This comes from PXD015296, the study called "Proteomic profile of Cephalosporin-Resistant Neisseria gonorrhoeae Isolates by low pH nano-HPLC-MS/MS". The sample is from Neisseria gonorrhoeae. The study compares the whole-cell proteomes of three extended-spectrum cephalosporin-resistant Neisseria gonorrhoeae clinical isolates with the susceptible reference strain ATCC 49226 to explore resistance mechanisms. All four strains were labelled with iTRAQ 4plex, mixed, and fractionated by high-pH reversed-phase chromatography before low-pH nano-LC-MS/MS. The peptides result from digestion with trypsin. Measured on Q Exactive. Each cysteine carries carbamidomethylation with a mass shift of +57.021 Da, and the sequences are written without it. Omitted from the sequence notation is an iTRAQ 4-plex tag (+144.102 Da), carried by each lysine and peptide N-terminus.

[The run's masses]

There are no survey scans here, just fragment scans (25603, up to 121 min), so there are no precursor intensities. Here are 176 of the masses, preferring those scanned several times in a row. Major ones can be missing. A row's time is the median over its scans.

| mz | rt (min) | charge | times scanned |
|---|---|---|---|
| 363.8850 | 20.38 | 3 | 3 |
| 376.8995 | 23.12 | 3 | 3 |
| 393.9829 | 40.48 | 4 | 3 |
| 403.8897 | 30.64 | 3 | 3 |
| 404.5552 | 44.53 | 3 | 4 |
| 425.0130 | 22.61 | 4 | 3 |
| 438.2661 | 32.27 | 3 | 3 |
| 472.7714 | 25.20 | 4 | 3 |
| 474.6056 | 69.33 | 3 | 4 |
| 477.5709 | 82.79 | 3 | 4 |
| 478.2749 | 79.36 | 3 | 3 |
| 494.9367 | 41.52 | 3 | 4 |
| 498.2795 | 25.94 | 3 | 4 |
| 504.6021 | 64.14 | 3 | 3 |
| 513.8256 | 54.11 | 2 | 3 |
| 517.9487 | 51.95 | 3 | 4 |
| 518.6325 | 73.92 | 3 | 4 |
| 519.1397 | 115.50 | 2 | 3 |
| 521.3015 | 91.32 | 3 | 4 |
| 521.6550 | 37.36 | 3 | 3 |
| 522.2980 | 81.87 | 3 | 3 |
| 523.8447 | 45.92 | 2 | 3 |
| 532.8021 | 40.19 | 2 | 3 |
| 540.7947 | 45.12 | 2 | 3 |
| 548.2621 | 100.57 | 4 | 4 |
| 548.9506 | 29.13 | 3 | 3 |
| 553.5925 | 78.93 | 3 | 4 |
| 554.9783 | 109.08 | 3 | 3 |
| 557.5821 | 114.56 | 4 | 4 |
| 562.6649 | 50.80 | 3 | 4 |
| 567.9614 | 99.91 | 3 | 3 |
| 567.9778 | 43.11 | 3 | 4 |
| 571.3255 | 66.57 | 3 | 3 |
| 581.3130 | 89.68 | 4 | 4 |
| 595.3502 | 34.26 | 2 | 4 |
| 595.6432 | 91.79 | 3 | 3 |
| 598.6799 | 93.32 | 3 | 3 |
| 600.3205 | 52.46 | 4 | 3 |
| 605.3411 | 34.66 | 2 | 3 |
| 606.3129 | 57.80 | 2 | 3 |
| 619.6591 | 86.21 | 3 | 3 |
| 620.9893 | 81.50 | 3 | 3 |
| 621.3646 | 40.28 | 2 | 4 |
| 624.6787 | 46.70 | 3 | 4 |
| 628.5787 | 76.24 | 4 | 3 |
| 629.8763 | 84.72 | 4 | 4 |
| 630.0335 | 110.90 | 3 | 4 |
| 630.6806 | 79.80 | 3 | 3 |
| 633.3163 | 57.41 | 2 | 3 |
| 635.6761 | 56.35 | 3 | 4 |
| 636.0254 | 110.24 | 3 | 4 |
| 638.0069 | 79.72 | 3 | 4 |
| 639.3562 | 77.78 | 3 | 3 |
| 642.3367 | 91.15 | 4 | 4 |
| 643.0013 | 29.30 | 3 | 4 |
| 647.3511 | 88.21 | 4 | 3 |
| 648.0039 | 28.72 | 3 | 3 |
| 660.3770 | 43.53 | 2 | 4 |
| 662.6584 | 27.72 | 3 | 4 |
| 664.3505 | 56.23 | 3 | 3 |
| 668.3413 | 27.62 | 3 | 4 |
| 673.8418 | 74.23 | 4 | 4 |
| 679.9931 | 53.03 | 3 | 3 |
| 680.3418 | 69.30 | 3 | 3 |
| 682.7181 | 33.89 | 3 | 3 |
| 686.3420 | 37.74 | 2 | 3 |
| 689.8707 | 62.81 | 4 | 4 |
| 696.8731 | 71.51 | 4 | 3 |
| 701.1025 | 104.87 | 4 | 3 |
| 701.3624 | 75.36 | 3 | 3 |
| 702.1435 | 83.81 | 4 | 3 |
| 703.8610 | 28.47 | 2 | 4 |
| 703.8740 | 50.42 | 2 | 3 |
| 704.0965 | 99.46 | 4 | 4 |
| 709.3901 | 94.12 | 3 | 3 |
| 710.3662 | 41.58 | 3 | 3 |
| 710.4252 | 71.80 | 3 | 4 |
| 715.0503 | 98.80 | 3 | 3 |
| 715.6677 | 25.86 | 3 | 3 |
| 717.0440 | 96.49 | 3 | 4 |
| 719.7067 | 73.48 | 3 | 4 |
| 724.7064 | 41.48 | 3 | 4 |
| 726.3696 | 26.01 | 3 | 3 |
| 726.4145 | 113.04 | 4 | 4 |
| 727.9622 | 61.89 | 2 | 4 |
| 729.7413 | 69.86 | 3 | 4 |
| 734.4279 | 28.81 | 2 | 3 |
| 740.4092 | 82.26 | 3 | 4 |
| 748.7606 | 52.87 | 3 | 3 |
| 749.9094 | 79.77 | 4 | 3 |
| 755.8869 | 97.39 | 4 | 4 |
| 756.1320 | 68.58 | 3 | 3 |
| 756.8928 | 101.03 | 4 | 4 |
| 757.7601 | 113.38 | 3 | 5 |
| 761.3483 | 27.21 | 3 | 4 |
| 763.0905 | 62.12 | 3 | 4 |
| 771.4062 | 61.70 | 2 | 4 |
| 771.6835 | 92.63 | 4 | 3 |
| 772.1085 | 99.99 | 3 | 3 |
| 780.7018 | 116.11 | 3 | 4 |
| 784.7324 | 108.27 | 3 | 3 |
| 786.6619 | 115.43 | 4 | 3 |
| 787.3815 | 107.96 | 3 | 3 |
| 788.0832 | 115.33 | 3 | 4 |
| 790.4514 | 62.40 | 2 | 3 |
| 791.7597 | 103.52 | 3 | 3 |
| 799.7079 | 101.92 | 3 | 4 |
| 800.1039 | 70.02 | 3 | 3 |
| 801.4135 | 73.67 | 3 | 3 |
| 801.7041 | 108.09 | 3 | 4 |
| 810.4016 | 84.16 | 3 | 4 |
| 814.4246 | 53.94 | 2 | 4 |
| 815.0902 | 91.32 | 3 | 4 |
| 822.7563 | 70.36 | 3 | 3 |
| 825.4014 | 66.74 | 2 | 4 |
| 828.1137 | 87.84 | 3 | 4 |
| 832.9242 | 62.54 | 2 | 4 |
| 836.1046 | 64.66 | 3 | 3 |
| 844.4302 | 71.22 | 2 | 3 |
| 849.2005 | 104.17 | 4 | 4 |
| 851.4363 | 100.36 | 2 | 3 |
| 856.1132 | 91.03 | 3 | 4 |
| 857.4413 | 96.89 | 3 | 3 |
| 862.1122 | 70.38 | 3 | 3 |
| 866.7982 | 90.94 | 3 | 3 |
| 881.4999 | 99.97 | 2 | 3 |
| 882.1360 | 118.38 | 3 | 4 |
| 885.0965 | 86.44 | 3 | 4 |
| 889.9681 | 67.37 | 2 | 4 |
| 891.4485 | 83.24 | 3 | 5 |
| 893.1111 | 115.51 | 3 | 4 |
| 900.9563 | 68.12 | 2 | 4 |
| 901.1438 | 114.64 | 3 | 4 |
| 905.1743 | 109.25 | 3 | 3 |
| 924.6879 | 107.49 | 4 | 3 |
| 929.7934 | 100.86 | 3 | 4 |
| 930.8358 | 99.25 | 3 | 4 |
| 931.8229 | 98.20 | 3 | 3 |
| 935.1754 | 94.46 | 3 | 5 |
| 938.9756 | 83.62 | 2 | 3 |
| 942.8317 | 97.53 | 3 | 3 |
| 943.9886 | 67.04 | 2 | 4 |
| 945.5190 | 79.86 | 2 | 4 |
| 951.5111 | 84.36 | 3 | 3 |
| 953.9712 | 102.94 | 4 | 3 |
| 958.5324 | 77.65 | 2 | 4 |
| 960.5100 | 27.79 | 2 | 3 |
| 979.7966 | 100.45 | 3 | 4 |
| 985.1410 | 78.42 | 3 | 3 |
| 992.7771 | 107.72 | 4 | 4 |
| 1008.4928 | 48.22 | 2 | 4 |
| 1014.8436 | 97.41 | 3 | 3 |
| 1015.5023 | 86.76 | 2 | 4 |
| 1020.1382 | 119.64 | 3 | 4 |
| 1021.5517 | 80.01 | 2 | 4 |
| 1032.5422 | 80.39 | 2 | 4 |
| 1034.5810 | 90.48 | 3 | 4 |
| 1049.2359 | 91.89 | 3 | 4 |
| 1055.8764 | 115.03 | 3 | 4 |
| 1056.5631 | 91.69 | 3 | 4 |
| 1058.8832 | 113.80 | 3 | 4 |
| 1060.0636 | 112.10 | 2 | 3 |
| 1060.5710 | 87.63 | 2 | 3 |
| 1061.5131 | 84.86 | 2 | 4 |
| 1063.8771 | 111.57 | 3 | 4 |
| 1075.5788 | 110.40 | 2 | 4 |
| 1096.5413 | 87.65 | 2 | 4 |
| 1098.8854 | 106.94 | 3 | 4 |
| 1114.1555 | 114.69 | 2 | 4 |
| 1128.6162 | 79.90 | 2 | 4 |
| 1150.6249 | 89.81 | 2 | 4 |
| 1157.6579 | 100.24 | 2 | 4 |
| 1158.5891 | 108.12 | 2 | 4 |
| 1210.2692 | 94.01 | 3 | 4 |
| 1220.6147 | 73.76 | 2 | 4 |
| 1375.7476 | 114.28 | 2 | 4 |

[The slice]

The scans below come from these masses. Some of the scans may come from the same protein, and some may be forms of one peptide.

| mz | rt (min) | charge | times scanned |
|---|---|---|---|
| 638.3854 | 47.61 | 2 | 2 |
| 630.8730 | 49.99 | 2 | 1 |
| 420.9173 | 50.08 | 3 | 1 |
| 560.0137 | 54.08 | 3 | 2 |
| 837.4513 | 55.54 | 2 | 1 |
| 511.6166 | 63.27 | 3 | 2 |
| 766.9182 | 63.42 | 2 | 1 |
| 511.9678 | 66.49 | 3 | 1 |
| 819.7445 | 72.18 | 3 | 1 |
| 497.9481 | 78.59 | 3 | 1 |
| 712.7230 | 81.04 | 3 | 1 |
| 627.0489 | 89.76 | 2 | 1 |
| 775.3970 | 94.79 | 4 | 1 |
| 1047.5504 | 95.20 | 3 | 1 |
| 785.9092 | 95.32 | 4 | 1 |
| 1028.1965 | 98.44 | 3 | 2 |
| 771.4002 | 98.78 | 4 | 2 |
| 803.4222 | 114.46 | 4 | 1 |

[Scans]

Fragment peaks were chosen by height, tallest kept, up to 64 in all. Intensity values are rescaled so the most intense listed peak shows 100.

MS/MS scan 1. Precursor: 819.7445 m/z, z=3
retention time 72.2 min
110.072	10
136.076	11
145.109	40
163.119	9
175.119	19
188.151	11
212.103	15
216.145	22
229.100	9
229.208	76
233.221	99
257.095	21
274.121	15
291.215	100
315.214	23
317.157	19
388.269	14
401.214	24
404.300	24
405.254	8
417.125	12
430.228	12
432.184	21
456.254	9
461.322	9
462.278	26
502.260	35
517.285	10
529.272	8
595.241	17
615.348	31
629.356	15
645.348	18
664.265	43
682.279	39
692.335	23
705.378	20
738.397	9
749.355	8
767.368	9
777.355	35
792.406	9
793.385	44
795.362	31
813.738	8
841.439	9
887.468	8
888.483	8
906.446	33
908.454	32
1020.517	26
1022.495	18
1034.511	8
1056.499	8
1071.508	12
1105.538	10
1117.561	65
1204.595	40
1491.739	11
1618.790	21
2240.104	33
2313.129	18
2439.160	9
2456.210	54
Peptide call: not identified

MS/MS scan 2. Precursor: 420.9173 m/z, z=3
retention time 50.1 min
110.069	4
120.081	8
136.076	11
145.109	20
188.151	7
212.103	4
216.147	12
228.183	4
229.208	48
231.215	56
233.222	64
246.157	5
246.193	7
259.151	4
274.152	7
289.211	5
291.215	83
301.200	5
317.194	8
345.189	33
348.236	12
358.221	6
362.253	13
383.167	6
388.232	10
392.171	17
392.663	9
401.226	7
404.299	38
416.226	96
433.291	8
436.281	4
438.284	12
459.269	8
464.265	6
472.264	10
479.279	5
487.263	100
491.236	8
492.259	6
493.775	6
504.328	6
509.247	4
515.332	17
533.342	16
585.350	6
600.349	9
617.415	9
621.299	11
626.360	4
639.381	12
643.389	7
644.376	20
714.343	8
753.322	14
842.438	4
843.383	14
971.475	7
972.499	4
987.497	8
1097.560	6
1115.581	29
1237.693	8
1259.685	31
Peptide call: AEAALQELK
Conf.: very high, 99%
Source protein: Periplasmic protein (pspE, A0A1D3IZM9)
Annotated peaks: 291.215 y1, 404.299 y2, 533.342 y3, 216.147 b1, 345.189 b2, 416.226 b3, 487.263 b4, 600.349 b5, 515.332 y3-H2O, 643.389 y4-H2O, 644.376 y4-NH3, 188.151 a1, 317.194 a2, 388.232 a3, 459.269 a4, 145.109 intact tag

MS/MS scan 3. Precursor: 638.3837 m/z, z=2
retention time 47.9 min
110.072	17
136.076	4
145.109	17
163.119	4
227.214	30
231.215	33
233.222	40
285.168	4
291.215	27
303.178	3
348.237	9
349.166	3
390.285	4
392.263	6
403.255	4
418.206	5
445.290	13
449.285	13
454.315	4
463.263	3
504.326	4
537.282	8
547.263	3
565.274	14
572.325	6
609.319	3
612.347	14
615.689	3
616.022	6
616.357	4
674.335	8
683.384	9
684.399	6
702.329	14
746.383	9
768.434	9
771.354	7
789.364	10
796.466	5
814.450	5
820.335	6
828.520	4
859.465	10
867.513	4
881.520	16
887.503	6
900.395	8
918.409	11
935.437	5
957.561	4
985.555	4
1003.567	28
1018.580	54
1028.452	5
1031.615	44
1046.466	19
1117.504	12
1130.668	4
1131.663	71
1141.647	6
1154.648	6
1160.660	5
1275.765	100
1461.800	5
Peptide call: no peptide assigned

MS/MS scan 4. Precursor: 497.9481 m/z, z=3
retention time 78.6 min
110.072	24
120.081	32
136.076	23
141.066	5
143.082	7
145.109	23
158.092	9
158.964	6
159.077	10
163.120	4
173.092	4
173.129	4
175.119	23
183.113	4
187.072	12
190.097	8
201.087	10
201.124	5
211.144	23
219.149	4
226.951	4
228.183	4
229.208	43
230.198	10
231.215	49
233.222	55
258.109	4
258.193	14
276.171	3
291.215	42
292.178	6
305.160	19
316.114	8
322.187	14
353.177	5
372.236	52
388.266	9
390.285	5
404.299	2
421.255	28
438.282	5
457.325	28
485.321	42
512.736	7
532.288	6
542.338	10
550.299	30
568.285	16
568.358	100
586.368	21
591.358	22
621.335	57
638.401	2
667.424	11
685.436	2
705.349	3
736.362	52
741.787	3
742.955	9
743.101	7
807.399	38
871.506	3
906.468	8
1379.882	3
Peptide call: LNLTVADAEVFR
Conf.: very high, 99%
Source protein: Periplasmic protein (WHOF_01213, A0AB74EB52)
Annotated peaks: 175.119 y1, 322.187 y2, 421.255 y3, 550.299 y4, 621.335 y5, 736.362 y6, 807.399 y7, 906.468 y8, 258.193 b1, 372.236 b2, 485.321 b3, 586.368 b4, 685.436 b5, 871.506 b7, 158.092 y1-NH3, 305.160 y2-NH3, 532.288 y4-H2O, 568.358 b4-H2O, 667.424 b5-H2O, 230.198 a1, 457.325 a3, 159.077 int(AD-CO), 173.092 int(AE-CO), 173.129 int(TV-CO), 183.113 int(TV-H2O), 187.072 int(AD), 201.087 int(AE), 201.124 int(TV), 258.109 int(ADA), 316.114 int(DAE), 120.081 F immonium, 145.109 intact tag

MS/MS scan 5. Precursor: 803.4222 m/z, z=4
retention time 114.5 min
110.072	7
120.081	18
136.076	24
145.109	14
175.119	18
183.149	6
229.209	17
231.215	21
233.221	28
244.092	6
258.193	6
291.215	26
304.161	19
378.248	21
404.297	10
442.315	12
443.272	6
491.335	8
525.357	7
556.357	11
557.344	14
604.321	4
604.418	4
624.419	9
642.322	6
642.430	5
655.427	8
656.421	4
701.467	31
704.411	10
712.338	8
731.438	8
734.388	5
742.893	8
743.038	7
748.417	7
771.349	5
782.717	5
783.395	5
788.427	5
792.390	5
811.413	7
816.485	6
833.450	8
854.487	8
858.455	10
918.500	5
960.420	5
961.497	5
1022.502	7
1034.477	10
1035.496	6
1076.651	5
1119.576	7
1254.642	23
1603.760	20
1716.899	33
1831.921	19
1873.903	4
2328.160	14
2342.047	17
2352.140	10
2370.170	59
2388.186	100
Peptide call: none found
Several fragments fit a peptide of similar m/z: IALDFEQTGISMDQQVLEYADPLLSK (4+, m/z 803.93): 291.215 y1, 378.248 y2, 442.315 b3, 491.335 y3, 557.344 b4, 604.418 y4, 701.467 y5, 704.411 b5, 833.450 b6, 1119.576 b9

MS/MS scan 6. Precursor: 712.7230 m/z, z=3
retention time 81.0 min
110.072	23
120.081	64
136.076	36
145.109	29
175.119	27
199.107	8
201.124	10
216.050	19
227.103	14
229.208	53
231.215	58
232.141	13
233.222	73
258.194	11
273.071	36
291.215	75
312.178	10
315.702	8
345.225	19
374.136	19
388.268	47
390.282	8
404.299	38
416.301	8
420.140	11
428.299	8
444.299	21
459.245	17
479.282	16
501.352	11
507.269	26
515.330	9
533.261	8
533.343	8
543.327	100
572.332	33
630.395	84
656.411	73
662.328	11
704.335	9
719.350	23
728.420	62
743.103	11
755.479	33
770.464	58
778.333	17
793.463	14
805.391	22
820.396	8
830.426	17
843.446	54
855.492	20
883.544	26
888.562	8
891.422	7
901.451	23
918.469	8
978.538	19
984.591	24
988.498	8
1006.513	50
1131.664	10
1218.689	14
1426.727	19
Peptide call: SLVMN[+0.9840]DLSFTLPERPK
Conf.: high, 90%
Source protein: tRNA-specific 2-thiouridylase MnmA (mnmA, Q5F7G4)
Annotated peaks: 291.215 y1, 388.268 y2, 770.464 y5, 883.544 y6, 984.591 y7, 1131.664 y8, 1218.689 y9, 232.141 b1, 345.225 b2, 444.299 b3, 805.391 b6, 918.469 b7, 901.451 b7-NH3, 416.301 a3, 120.081 F immonium, 145.109 intact tag

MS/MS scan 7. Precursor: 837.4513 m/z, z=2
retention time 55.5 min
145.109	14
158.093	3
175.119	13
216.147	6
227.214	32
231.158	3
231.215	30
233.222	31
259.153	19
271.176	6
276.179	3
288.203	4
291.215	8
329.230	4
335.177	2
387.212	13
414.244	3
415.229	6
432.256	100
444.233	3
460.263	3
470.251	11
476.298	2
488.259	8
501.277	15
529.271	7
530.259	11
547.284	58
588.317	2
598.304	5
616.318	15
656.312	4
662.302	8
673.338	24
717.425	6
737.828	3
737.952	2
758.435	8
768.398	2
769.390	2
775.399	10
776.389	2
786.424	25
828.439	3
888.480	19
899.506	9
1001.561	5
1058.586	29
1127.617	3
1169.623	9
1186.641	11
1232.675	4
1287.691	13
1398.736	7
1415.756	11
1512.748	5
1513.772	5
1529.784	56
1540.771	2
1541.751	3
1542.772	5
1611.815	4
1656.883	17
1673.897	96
Peptide call: NQTQGIILDN[+0.9840]GSLR
Conf.: very high, 99%
Source protein: Periplasmic protein (WHOF_01213, A0AB74EB52)
Annotated peaks: 175.119 y1, 288.203 y2, 432.256 y4, 547.284 y5, 775.399 y7, 888.480 y8, 1001.561 y9, 1058.586 y10, 1186.641 y11, 1287.691 y12, 1415.756 y13, 259.153 b1, 387.212 b2, 488.259 b3, 616.318 b4, 673.338 b5, 786.424 b6, 899.506 b7, 1127.617 b9, 158.093 y1-NH3, 271.176 y2-NH3, 414.244 y4-H2O, 415.229 y4-NH3, 529.271 y5-H2O, 530.259 y5-NH3, 1169.623 y11-NH3, 470.251 b3-H2O, 598.304 b4-H2O, 656.312 b5-NH3, 769.390 b6-NH3, 231.158 a1, 460.263 a3, 828.439 parent-H2O++, 1673.897 parent, 145.109 intact tag

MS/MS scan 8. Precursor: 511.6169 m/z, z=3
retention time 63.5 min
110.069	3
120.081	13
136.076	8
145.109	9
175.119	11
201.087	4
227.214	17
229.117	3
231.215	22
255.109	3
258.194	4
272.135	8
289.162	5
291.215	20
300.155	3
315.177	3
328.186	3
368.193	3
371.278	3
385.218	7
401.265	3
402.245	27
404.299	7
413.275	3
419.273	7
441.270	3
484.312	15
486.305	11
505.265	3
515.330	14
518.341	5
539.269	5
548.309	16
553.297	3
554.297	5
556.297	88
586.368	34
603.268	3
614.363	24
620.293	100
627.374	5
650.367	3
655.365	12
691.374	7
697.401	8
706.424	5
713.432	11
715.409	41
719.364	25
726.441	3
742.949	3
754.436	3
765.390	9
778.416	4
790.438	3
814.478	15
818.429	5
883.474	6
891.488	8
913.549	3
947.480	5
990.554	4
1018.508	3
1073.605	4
Peptide call: RGM[+15.9949]DVVEAILNR
Conf.: very high, 99%
Source protein: UDP-N-acetylmuramate--L-alanyl-gamma-D-glutamyl-meso-2,6-diaminoheptandioate ligase (mpl, A0A1D3E5C1)
Annotated peaks: 175.119 y1, 289.162 y2, 402.245 y3, 515.330 y4, 586.368 y5, 715.409 y6, 814.478 y7, 913.549 y8, 505.265 b3, 620.293 b4, 719.364 b5, 818.429 b6, 947.480 b7, 1018.508 b8, 272.135 y2-NH3, 385.218 y3-NH3, 697.401 y6-H2O, 441.270 b3-CH4SO, 556.297 b4-CH4SO, 603.268 b4-NH3, 655.365 b5-CH4SO, 754.436 b6-CH4SO, 883.474 b7-CH4SO, 790.438 a6, 201.087 int(EA), 229.117 int(VE), 300.155 int(VEA), 328.186 int(VVE), 145.109 intact tag

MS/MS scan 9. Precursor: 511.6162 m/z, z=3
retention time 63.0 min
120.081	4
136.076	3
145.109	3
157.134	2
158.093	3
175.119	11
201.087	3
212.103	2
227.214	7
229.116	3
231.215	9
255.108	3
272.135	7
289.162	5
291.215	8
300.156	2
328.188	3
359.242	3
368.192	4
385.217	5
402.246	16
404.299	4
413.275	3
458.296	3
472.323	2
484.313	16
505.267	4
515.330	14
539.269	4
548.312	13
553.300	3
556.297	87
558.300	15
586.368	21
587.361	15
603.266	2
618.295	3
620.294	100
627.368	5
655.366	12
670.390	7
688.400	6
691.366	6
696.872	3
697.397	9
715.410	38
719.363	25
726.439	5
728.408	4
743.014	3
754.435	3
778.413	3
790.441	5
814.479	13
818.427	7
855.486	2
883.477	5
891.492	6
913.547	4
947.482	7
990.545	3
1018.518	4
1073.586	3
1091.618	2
Same precursor as scan 8. Recurring here: scan 8's y1, y2, y3, y4, y5, y6, y7 and y8.
Peptide call: RGM[+15.9949]DVVEAILNR
Conf.: very high, 99%
Source protein: UDP-N-acetylmuramate--L-alanyl-gamma-D-glutamyl-meso-2,6-diaminoheptandioate ligase (mpl, A0A1D3E5C1)
Annotated peaks: 175.119 y1, 289.162 y2, 402.246 y3, 515.330 y4, 586.368 y5, 715.410 y6, 814.479 y7, 913.547 y8, 505.267 b3, 620.294 b4, 719.363 b5, 818.427 b6, 947.482 b7, 1018.518 b8, 158.093 y1-NH3, 272.135 y2-NH3, 385.217 y3-NH3, 697.397 y6-H2O, 556.297 b4-CH4SO, 603.266 b4-NH3, 655.366 b5-CH4SO, 754.435 b6-CH4SO, 883.477 b7-CH4SO, 691.366 a5, 790.441 a6, 201.087 int(EA), 229.116 int(VE), 300.156 int(VEA), 328.188 int(VVE), 145.109 intact tag

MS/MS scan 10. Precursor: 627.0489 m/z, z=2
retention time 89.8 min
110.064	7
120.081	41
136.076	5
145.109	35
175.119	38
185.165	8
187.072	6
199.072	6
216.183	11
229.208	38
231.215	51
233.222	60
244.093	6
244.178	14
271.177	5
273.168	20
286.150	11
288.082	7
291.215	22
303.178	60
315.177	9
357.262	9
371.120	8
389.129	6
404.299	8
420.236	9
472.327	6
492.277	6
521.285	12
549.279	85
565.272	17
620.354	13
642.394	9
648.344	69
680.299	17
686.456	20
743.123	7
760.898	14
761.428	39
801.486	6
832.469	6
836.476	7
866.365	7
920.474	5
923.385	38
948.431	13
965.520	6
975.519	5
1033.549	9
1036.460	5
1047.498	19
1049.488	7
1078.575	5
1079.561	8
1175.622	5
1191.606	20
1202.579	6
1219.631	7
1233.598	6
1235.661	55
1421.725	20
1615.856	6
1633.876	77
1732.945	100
Peptide call: unidentified

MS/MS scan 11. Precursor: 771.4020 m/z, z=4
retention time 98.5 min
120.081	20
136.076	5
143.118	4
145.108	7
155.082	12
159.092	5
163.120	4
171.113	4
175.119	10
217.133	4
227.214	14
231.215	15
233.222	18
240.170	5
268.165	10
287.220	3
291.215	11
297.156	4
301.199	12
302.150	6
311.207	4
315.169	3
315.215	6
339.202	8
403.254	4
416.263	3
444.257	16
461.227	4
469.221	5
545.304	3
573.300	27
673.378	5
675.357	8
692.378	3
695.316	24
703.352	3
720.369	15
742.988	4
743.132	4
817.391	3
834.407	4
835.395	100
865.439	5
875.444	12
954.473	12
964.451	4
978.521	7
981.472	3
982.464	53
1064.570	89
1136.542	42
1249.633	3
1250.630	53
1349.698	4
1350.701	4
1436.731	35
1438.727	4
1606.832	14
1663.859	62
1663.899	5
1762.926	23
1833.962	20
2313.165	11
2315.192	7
Peptide call: GLEEFDFPGLAVGGLSVGEPKPEMYR
Conf.: very high, 99%
Source protein: Queuine tRNA-ribosyltransferase (tgt, Q5F9U5)
Annotated peaks: 175.119 y1, 469.221 y3, 695.316 y5, 1064.570 y7, 1250.630 y9, 1349.698 y10, 675.357 y10++, 1436.731 y11, 1606.832 y13, 1663.859 y14, 1762.926 y15, 1833.962 y16, 315.215 b2, 444.257 b3, 573.300 b4, 720.369 b5, 835.395 b6, 982.464 b7, 1136.542 b9, 1249.633 b10, 817.391 b6-H2O, 964.451 b7-H2O, 287.220 a2, 416.263 a3, 545.304 a4, 692.378 a5, 954.473 a7, 143.118 int(GL-CO), 155.082 int(PG), 171.113 int(GL), 268.165 int(PGL), 302.150 int(FPG), 315.169 int(GGLS), 339.202 int(PGLA), 120.081 F immonium, 136.076 Y immonium, 145.108 intact tag, 1350.701 y10 isotope

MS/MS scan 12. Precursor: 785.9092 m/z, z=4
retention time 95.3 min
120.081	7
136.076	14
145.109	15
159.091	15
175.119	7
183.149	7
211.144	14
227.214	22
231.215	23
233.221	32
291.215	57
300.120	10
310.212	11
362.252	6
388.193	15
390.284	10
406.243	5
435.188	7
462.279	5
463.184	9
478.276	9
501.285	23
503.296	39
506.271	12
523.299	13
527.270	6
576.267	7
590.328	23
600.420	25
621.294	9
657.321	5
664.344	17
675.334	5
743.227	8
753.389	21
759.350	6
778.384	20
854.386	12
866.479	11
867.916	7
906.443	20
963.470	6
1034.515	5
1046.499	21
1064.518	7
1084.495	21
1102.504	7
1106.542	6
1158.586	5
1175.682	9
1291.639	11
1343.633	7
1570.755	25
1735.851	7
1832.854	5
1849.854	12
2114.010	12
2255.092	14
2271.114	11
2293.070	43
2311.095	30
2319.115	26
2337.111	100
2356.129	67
Peptide call: QDIYNQGTVQPDSYIVPLVLYSPDK
Conf.: high, 90%
Source protein: Sulfatase (eptB, A0AB74EE75)
Annotated peaks: 291.215 y1, 406.243 y2, 503.296 y3, 590.328 y4, 753.389 y5, 866.479 y6, 1175.682 y9, 388.193 b2, 501.285 b3, 664.344 b4, 778.384 b5, 906.443 b6, 963.470 b7, 1064.518 b8, 1291.639 b10, 1046.499 b8-H2O, 1849.854 b15-NH3, 300.120 int(PDS), 310.212 int(IVP), 463.184 int(PDSY), 576.267 int(PDSYI), 675.334 int(PDSYIV), 136.076 Y immonium, 145.109 intact tag

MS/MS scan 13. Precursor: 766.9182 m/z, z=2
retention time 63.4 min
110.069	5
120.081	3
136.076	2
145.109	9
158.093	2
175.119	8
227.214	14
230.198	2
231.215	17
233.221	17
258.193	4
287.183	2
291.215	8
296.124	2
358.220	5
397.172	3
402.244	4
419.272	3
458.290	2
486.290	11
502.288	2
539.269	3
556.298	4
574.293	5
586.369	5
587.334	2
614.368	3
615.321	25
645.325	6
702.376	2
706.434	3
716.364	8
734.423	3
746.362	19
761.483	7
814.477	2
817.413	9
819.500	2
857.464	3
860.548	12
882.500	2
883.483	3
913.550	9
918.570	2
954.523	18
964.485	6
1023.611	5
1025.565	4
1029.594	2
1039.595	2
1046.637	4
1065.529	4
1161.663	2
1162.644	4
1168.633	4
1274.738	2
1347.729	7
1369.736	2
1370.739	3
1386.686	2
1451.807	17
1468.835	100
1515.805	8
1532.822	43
The same neutral mass as scan 9, in a different charge state and at about the same time. Recurring here: that scan's y1, y3, y5, y7 and y8.
Peptide call: RGM[+15.9949]DVVEAILNR
Conf.: high, 90%
Source protein: UDP-N-acetylmuramate--L-alanyl-gamma-D-glutamyl-meso-2,6-diaminoheptandioate ligase (mpl, A0A1D3E5C1)
Annotated peaks: 175.119 y1, 402.244 y3, 586.369 y5, 814.477 y7, 913.550 y8, 158.093 y1-NH3, 1168.633 y11-CH4SO, 556.298 b4-CH4SO, 145.109 intact tag
Likely interfering peptide: AAAQEMPSETATFTAAAEQAR (3+, m/z 766.04): 287.183 b2, 358.220 b3, 574.293 y5, 615.321 b5, 716.364 y7, 746.362 b6, 817.413 y8, 964.485 y9, 1065.529 y10

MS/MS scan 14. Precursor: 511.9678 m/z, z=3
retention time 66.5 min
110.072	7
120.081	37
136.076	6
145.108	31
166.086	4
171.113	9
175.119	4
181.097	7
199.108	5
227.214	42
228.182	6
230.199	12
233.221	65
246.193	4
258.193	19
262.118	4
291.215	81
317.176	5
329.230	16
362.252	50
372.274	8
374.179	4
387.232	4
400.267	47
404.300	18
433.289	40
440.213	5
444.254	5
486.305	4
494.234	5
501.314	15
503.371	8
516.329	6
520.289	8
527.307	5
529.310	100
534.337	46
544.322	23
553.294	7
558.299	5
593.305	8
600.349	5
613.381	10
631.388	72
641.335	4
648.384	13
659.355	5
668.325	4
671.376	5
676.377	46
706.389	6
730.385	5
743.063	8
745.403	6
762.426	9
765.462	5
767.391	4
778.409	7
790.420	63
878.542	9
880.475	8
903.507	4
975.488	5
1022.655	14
Peptide call: LAAEFNLPTAAK
Conf.: very high, 99%
Source protein: tRNA-specific 2-thiouridylase MnmA (mnmA, Q5F7G4)
Annotated peaks: 291.215 y1, 362.252 y2, 433.289 y3, 534.337 y4, 631.388 y5, 258.193 b1, 329.230 b2, 400.267 b3, 529.310 b4, 676.377 b5, 790.420 b6, 903.507 b7, 516.329 y4-H2O, 613.381 y5-H2O, 230.199 a1, 372.274 a3, 501.314 a4, 648.384 a5, 762.426 a6, 171.113 int(PT-CO), 181.097 int(PT-H2O), 199.108 int(PT), 262.118 int(FN), 120.081 F immonium, 145.108 intact tag

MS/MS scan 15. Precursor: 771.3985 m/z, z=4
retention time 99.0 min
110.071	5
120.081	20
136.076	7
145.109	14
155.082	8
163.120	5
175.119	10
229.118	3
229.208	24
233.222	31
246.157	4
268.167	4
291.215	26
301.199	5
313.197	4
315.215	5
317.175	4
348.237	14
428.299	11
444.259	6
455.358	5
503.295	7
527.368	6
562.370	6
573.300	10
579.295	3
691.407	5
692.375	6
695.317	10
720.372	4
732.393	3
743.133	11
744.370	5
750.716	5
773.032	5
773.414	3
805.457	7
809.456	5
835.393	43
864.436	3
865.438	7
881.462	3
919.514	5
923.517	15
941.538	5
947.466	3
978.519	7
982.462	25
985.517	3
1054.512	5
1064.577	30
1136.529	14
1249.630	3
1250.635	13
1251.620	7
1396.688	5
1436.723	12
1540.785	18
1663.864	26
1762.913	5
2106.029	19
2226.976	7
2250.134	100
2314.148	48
Same precursor as scan 11. Shared peaks include that scan's b10, y1, y5, y7, y9, y11, y14 and y15.
Peptide call: GLEEFDFPGLAVGGLSVGEPKPEMYR
Conf.: very high, 99%
Source protein: Queuine tRNA-ribosyltransferase (tgt, Q5F9U5)
Annotated peaks: 175.119 y1, 695.317 y5, 1064.577 y7, 1250.635 y9, 1436.723 y11, 1663.864 y14, 1762.913 y15, 315.215 b2, 444.259 b3, 573.300 b4, 720.372 b5, 835.393 b6, 982.462 b7, 1136.529 b9, 1249.630 b10, 692.375 a5, 268.167 int(PGL), 120.081 F immonium, 136.076 Y immonium, 145.109 intact tag
Likely interfering peptide: VAIVDGQNLLDLDIETLGK (3+, m/z 772.11): 291.215 y1, 348.237 y2, 428.299 b3, 527.368 b4, 562.370 y4, 691.407 y5

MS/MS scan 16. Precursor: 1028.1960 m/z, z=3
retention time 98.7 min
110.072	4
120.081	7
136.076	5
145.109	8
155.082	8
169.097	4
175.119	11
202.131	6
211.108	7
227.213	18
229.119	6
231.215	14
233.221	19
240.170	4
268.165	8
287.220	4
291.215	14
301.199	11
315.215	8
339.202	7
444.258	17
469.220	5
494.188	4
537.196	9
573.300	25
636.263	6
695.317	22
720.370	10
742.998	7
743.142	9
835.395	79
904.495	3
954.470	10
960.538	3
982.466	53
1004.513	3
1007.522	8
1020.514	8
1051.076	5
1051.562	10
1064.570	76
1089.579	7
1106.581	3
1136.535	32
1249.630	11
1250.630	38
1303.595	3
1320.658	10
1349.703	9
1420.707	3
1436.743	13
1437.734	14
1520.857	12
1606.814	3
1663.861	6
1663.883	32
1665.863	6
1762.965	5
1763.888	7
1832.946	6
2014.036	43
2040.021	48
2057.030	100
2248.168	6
The same neutral mass as scan 15, at another charge and at about the same time. Shared peaks include scan 15's b9, b10, y1, y5, y7, y9, y11 and y14.
Peptide call: GLEEFDFPGLAVGGLSVGEPKPEMYR
Conf.: very high, 99%
Source protein: Queuine tRNA-ribosyltransferase (tgt, Q5F9U5)
Annotated peaks: 175.119 y1, 469.220 y3, 695.317 y5, 1064.570 y7, 1250.630 y9, 1349.703 y10, 1436.743 y11, 1663.861 y14, 1051.076 y19++, 2248.168 y20, 202.131 b1, 315.215 b2, 444.258 b3, 573.300 b4, 720.370 b5, 835.395 b6, 982.466 b7, 1136.535 b9, 1249.630 b10, 1320.658 b11, 1832.946 b17, 287.220 a2, 954.470 a7, 155.082 int(PG), 268.165 int(PGL), 339.202 int(PGLA), 120.081 F immonium, 136.076 Y immonium, 145.109 intact tag, 1437.734 y11 isotope

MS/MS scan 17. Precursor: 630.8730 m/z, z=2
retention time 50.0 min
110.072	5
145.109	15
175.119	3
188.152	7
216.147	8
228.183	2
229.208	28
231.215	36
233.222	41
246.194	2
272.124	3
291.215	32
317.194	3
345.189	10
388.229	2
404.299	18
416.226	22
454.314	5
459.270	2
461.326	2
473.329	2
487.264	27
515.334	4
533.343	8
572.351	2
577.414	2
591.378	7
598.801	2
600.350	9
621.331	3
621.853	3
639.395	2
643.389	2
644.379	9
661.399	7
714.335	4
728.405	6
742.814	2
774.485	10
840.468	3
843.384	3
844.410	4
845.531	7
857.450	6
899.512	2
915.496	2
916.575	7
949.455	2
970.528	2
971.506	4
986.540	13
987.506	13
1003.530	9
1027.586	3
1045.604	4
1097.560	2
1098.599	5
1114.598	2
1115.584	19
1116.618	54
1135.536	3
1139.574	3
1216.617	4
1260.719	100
Same neutral mass as scan 2, in a different charge state and at about the same time. Recurring here: scan 2's b1, b2, b3, b4, b5, y1, y2 and y3.
Peptide call: AEAALQELK
Conf.: very high, 99%
Source protein: Periplasmic protein (pspE, A0A1D3IZM9)
Annotated peaks: 291.215 y1, 404.299 y2, 533.343 y3, 661.399 y4, 774.485 y5, 1045.604 y8, 216.147 b1, 345.189 b2, 416.226 b3, 487.264 b4, 600.350 b5, 728.405 b6, 857.450 b7, 970.528 b8, 515.334 y3-H2O, 643.389 y4-H2O, 644.379 y4-NH3, 1027.586 y8-H2O, 188.152 a1, 317.194 a2, 388.229 a3, 459.270 a4, 572.351 a5, 272.124 int(EAA), 145.109 intact tag

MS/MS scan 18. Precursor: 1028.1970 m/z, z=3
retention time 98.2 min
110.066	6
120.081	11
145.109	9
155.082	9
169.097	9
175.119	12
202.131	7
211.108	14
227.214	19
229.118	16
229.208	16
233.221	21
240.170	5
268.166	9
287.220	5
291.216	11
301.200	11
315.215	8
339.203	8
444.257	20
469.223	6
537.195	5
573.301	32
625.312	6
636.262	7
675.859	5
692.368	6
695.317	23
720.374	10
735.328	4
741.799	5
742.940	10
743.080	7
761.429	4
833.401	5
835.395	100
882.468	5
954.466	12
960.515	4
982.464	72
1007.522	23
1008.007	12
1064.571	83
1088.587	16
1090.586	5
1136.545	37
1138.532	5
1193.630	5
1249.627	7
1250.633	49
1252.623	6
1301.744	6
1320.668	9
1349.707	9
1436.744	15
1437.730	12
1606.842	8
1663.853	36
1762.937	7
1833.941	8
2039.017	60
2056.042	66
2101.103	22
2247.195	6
The same precursor as scan 16. The peaks in common include that scan's y1, y3, y5, y7, y9, y10, y11 and y14.
Peptide call: GLEEFDFPGLAVGGLSVGEPKPEMYR
Conf.: very high, 99%
Source protein: Queuine tRNA-ribosyltransferase (tgt, Q5F9U5)
Annotated peaks: 175.119 y1, 469.223 y3, 695.317 y5, 1064.571 y7, 1193.630 y8, 1250.633 y9, 1349.707 y10, 1436.744 y11, 1606.842 y13, 1663.853 y14, 1762.937 y15, 1833.941 y16, 2101.103 y19, 202.131 b1, 315.215 b2, 444.257 b3, 573.301 b4, 720.374 b5, 835.395 b6, 982.464 b7, 1136.545 b9, 1249.627 b10, 1320.668 b11, 287.220 a2, 954.466 a7, 155.082 int(PG), 268.166 int(PGL), 339.203 int(PGLA), 120.081 F immonium, 145.109 intact tag

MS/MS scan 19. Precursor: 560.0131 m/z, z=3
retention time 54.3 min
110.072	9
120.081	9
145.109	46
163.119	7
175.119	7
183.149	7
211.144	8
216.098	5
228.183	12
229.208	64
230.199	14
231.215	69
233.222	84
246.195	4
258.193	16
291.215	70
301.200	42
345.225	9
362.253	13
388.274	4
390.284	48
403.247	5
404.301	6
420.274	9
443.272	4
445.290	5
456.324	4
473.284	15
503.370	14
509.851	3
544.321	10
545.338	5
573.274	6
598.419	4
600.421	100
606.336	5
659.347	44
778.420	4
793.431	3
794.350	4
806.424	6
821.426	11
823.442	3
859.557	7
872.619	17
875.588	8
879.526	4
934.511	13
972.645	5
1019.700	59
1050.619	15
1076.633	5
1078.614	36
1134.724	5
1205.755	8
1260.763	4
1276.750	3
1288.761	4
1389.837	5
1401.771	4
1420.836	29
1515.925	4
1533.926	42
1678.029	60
Peptide call: LSQADFKPIVK
Conf.: very high, 99%
Source protein: Sulfatase (eptB, A0AB74EE75)
Annotated peaks: 291.215 y1, 390.284 y2, 503.370 y3, 600.421 y4, 872.619 y5, 1019.700 y6, 1134.724 y7, 1205.755 y8, 1420.836 y10, 258.193 b1, 345.225 b2, 473.284 b3, 544.321 b4, 659.347 b5, 806.424 b6, 1078.614 b7, 1288.761 b9, 230.199 a1, 445.290 a3, 778.420 a6, 1050.619 a7, 1260.763 a9, 1678.029 parent, 183.149 int(PI-CO), 211.144 int(PI), 216.098 int(SQ), 420.274 int(FK), 606.336 int(ADFK), 120.081 F immonium, 145.109 intact tag

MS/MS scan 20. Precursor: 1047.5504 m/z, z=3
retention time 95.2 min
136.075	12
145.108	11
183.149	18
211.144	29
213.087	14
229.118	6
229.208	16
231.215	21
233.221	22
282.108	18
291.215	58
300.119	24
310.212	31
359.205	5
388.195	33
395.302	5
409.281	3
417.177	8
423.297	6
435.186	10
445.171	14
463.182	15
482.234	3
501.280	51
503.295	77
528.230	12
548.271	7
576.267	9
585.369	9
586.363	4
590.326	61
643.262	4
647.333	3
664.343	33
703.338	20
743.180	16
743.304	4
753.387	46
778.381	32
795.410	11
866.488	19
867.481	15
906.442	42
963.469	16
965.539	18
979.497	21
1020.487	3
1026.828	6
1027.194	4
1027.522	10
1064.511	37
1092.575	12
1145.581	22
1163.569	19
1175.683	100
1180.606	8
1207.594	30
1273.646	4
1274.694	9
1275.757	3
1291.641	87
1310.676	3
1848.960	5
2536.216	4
The same neutral mass as scan 12, in a different charge state and at about the same time. The peaks in common include that scan's b7, b8, b10, y1, y3, y4, y5 and y9.
Peptide call: QDIYNQGTVQPDSYIVPLVLYSPDK
Conf.: very high, 99%
Source protein: Sulfatase (eptB, A0AB74EE75)
Annotated peaks: 291.215 y1, 503.295 y3, 590.326 y4, 753.387 y5, 965.539 y7, 1175.683 y9, 388.195 b2, 501.280 b3, 664.343 b4, 778.381 b5, 906.442 b6, 963.469 b7, 1064.511 b8, 1163.569 b9, 1291.641 b10, 1145.581 b9-H2O, 1273.646 b10-H2O, 183.149 int(PL-CO), 211.144 int(PL), 213.087 int(PD), 229.118 int(DI), 282.108 int(PDS-H2O), 300.119 int(PDS), 310.212 int(IVP), 409.281 int(VPLV), 423.297 int(IVPL), 463.182 int(PDSY), 576.267 int(PDSYI), 586.363 int(PLVLY), 136.075 Y immonium, 145.108 intact tag

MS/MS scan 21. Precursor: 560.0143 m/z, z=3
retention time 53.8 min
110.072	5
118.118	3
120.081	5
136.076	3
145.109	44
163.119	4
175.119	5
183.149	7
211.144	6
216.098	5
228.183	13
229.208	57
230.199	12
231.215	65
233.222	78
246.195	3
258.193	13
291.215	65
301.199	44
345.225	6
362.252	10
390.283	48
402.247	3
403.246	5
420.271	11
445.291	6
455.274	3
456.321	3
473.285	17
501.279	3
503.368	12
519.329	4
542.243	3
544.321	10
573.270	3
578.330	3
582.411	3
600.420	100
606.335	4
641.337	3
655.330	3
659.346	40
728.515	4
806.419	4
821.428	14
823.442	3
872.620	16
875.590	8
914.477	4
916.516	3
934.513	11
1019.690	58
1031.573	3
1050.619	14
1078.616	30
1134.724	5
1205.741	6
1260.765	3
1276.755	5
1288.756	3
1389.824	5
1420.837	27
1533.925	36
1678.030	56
Same precursor as scan 19. Recurring here: that scan's y2, y3, y4, y5, y6, y7, y8 and y10.
Peptide call: LSQADFKPIVK
Conf.: very high, 99%
Source protein: Sulfatase (eptB, A0AB74EE75)
Annotated peaks: 291.215 y1, 390.283 y2, 503.368 y3, 600.420 y4, 872.620 y5, 1019.690 y6, 1134.724 y7, 1205.741 y8, 1420.837 y10, 258.193 b1, 345.225 b2, 473.285 b3, 544.321 b4, 659.346 b5, 806.419 b6, 1078.616 b7, 1288.756 b9, 582.411 y4-H2O, 455.274 b3-H2O, 641.337 b5-H2O, 230.199 a1, 445.291 a3, 1050.619 a7, 1678.030 parent, 183.149 int(PI-CO), 211.144 int(PI), 216.098 int(SQ), 420.271 int(FK), 606.335 int(ADFK), 120.081 F immonium, 145.109 intact tag

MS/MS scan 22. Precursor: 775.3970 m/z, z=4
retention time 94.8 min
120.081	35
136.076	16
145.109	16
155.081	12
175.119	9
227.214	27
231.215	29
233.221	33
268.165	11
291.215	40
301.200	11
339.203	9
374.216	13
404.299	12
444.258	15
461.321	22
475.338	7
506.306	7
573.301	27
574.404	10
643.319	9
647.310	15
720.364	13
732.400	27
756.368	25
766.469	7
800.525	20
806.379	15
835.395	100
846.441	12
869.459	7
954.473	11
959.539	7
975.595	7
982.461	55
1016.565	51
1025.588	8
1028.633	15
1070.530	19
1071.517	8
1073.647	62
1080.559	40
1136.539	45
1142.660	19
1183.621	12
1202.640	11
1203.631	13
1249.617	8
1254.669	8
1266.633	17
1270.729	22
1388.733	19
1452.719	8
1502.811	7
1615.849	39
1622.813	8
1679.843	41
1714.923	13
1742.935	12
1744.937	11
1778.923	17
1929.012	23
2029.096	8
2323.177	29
Relative to scan 11, the neutral mass is about 15.98 Da heavier. The peaks in common include that scan's b3, b4, b5, b6, b7, b9, b10 and y1. Moved by the same mass: scan 11's y7 to 1080.559, y9 to 1266.633, y11 to 1452.719, y13 to 1622.813, y14 to 1679.843.
Peptide call: GLEEFDFPGLAVGGLSVGEPKPEM[+15.9949]YR
Conf.: very high, 99%
Source protein: Queuine tRNA-ribosyltransferase (tgt, Q5F9U5)
Annotated peaks: 175.119 y1, 1080.559 y7, 1266.633 y9, 1452.719 y11, 1622.813 y13, 1679.843 y14, 1778.923 y15, 444.258 b3, 573.301 b4, 720.364 b5, 835.395 b6, 982.461 b7, 1136.539 b9, 1249.617 b10, 647.310 y5-CH4SO, 1016.565 y7-CH4SO, 1388.733 y11-CH4SO, 1615.849 y14-CH4SO, 1714.923 y15-CH4SO, 954.473 a7, 268.165 int(PGL), 339.203 int(PGLA), 120.081 F immonium, 136.076 Y immonium, 145.109 intact tag

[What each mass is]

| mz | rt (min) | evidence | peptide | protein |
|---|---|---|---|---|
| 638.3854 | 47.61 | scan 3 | not assigned | - |
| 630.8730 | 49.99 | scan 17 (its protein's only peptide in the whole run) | AEAALQELK | pspE (rests on one peptide) |
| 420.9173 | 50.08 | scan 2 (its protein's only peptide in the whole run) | AEAALQELK | pspE (rests on one peptide) |
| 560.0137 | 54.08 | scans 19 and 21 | LSQADFKPIVK | eptB |
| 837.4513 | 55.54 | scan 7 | NQTQGIILDN[+0.9840]GSLR | Periplasmic protein (A0AB74EB52) |
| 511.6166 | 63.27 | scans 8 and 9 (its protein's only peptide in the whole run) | RGM[+15.9949]DVVEAILNR | mpl (rests on one peptide) |
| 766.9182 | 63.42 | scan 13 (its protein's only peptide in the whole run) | RGM[+15.9949]DVVEAILNR | mpl (rests on one peptide) |
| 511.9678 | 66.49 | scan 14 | LAAEFNLPTAAK | mnmA |
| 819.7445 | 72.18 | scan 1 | not assigned | - |
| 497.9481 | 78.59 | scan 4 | LNLTVADAEVFR | Periplasmic protein (A0AB74EB52) |
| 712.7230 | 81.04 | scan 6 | SLVMN[+0.9840]DLSFTLPERPK | mnmA |
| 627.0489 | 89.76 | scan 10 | not assigned | - |
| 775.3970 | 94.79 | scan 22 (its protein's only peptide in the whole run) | GLEEFDFPGLAVGGLSVGEPKPEM[+15.9949]YR | tgt (rests on one peptide) |
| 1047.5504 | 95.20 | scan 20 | QDIYNQGTVQPDSYIVPLVLYSPDK | eptB |
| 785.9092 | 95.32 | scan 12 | QDIYNQGTVQPDSYIVPLVLYSPDK | eptB |
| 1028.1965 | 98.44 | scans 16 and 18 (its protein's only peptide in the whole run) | GLEEFDFPGLAVGGLSVGEPKPEMYR | tgt (rests on one peptide) |
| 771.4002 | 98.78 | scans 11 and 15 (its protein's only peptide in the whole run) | GLEEFDFPGLAVGGLSVGEPKPEMYR | tgt (rests on one peptide) |
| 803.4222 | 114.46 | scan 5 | not assigned | - |

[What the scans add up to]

- Scans 4 and 7: 2 peptides of Periplasmic protein (WHOF_01213, A0AB74EB52). These scans cover residues 958-969 and 1010-1023 of its 1389 residues.
- Scans 6 and 14: 2 peptides of tRNA-specific 2-thiouridylase MnmA (mnmA, Q5F7G4). These scans cover residues 182-193 and 283-298 of its 367 residues.
- Scans 12, 19, 20 and 21: 2 peptides of Sulfatase (eptB, A0AB74EE75). These scans cover residues 244-254 and 432-456 of its 524 residues.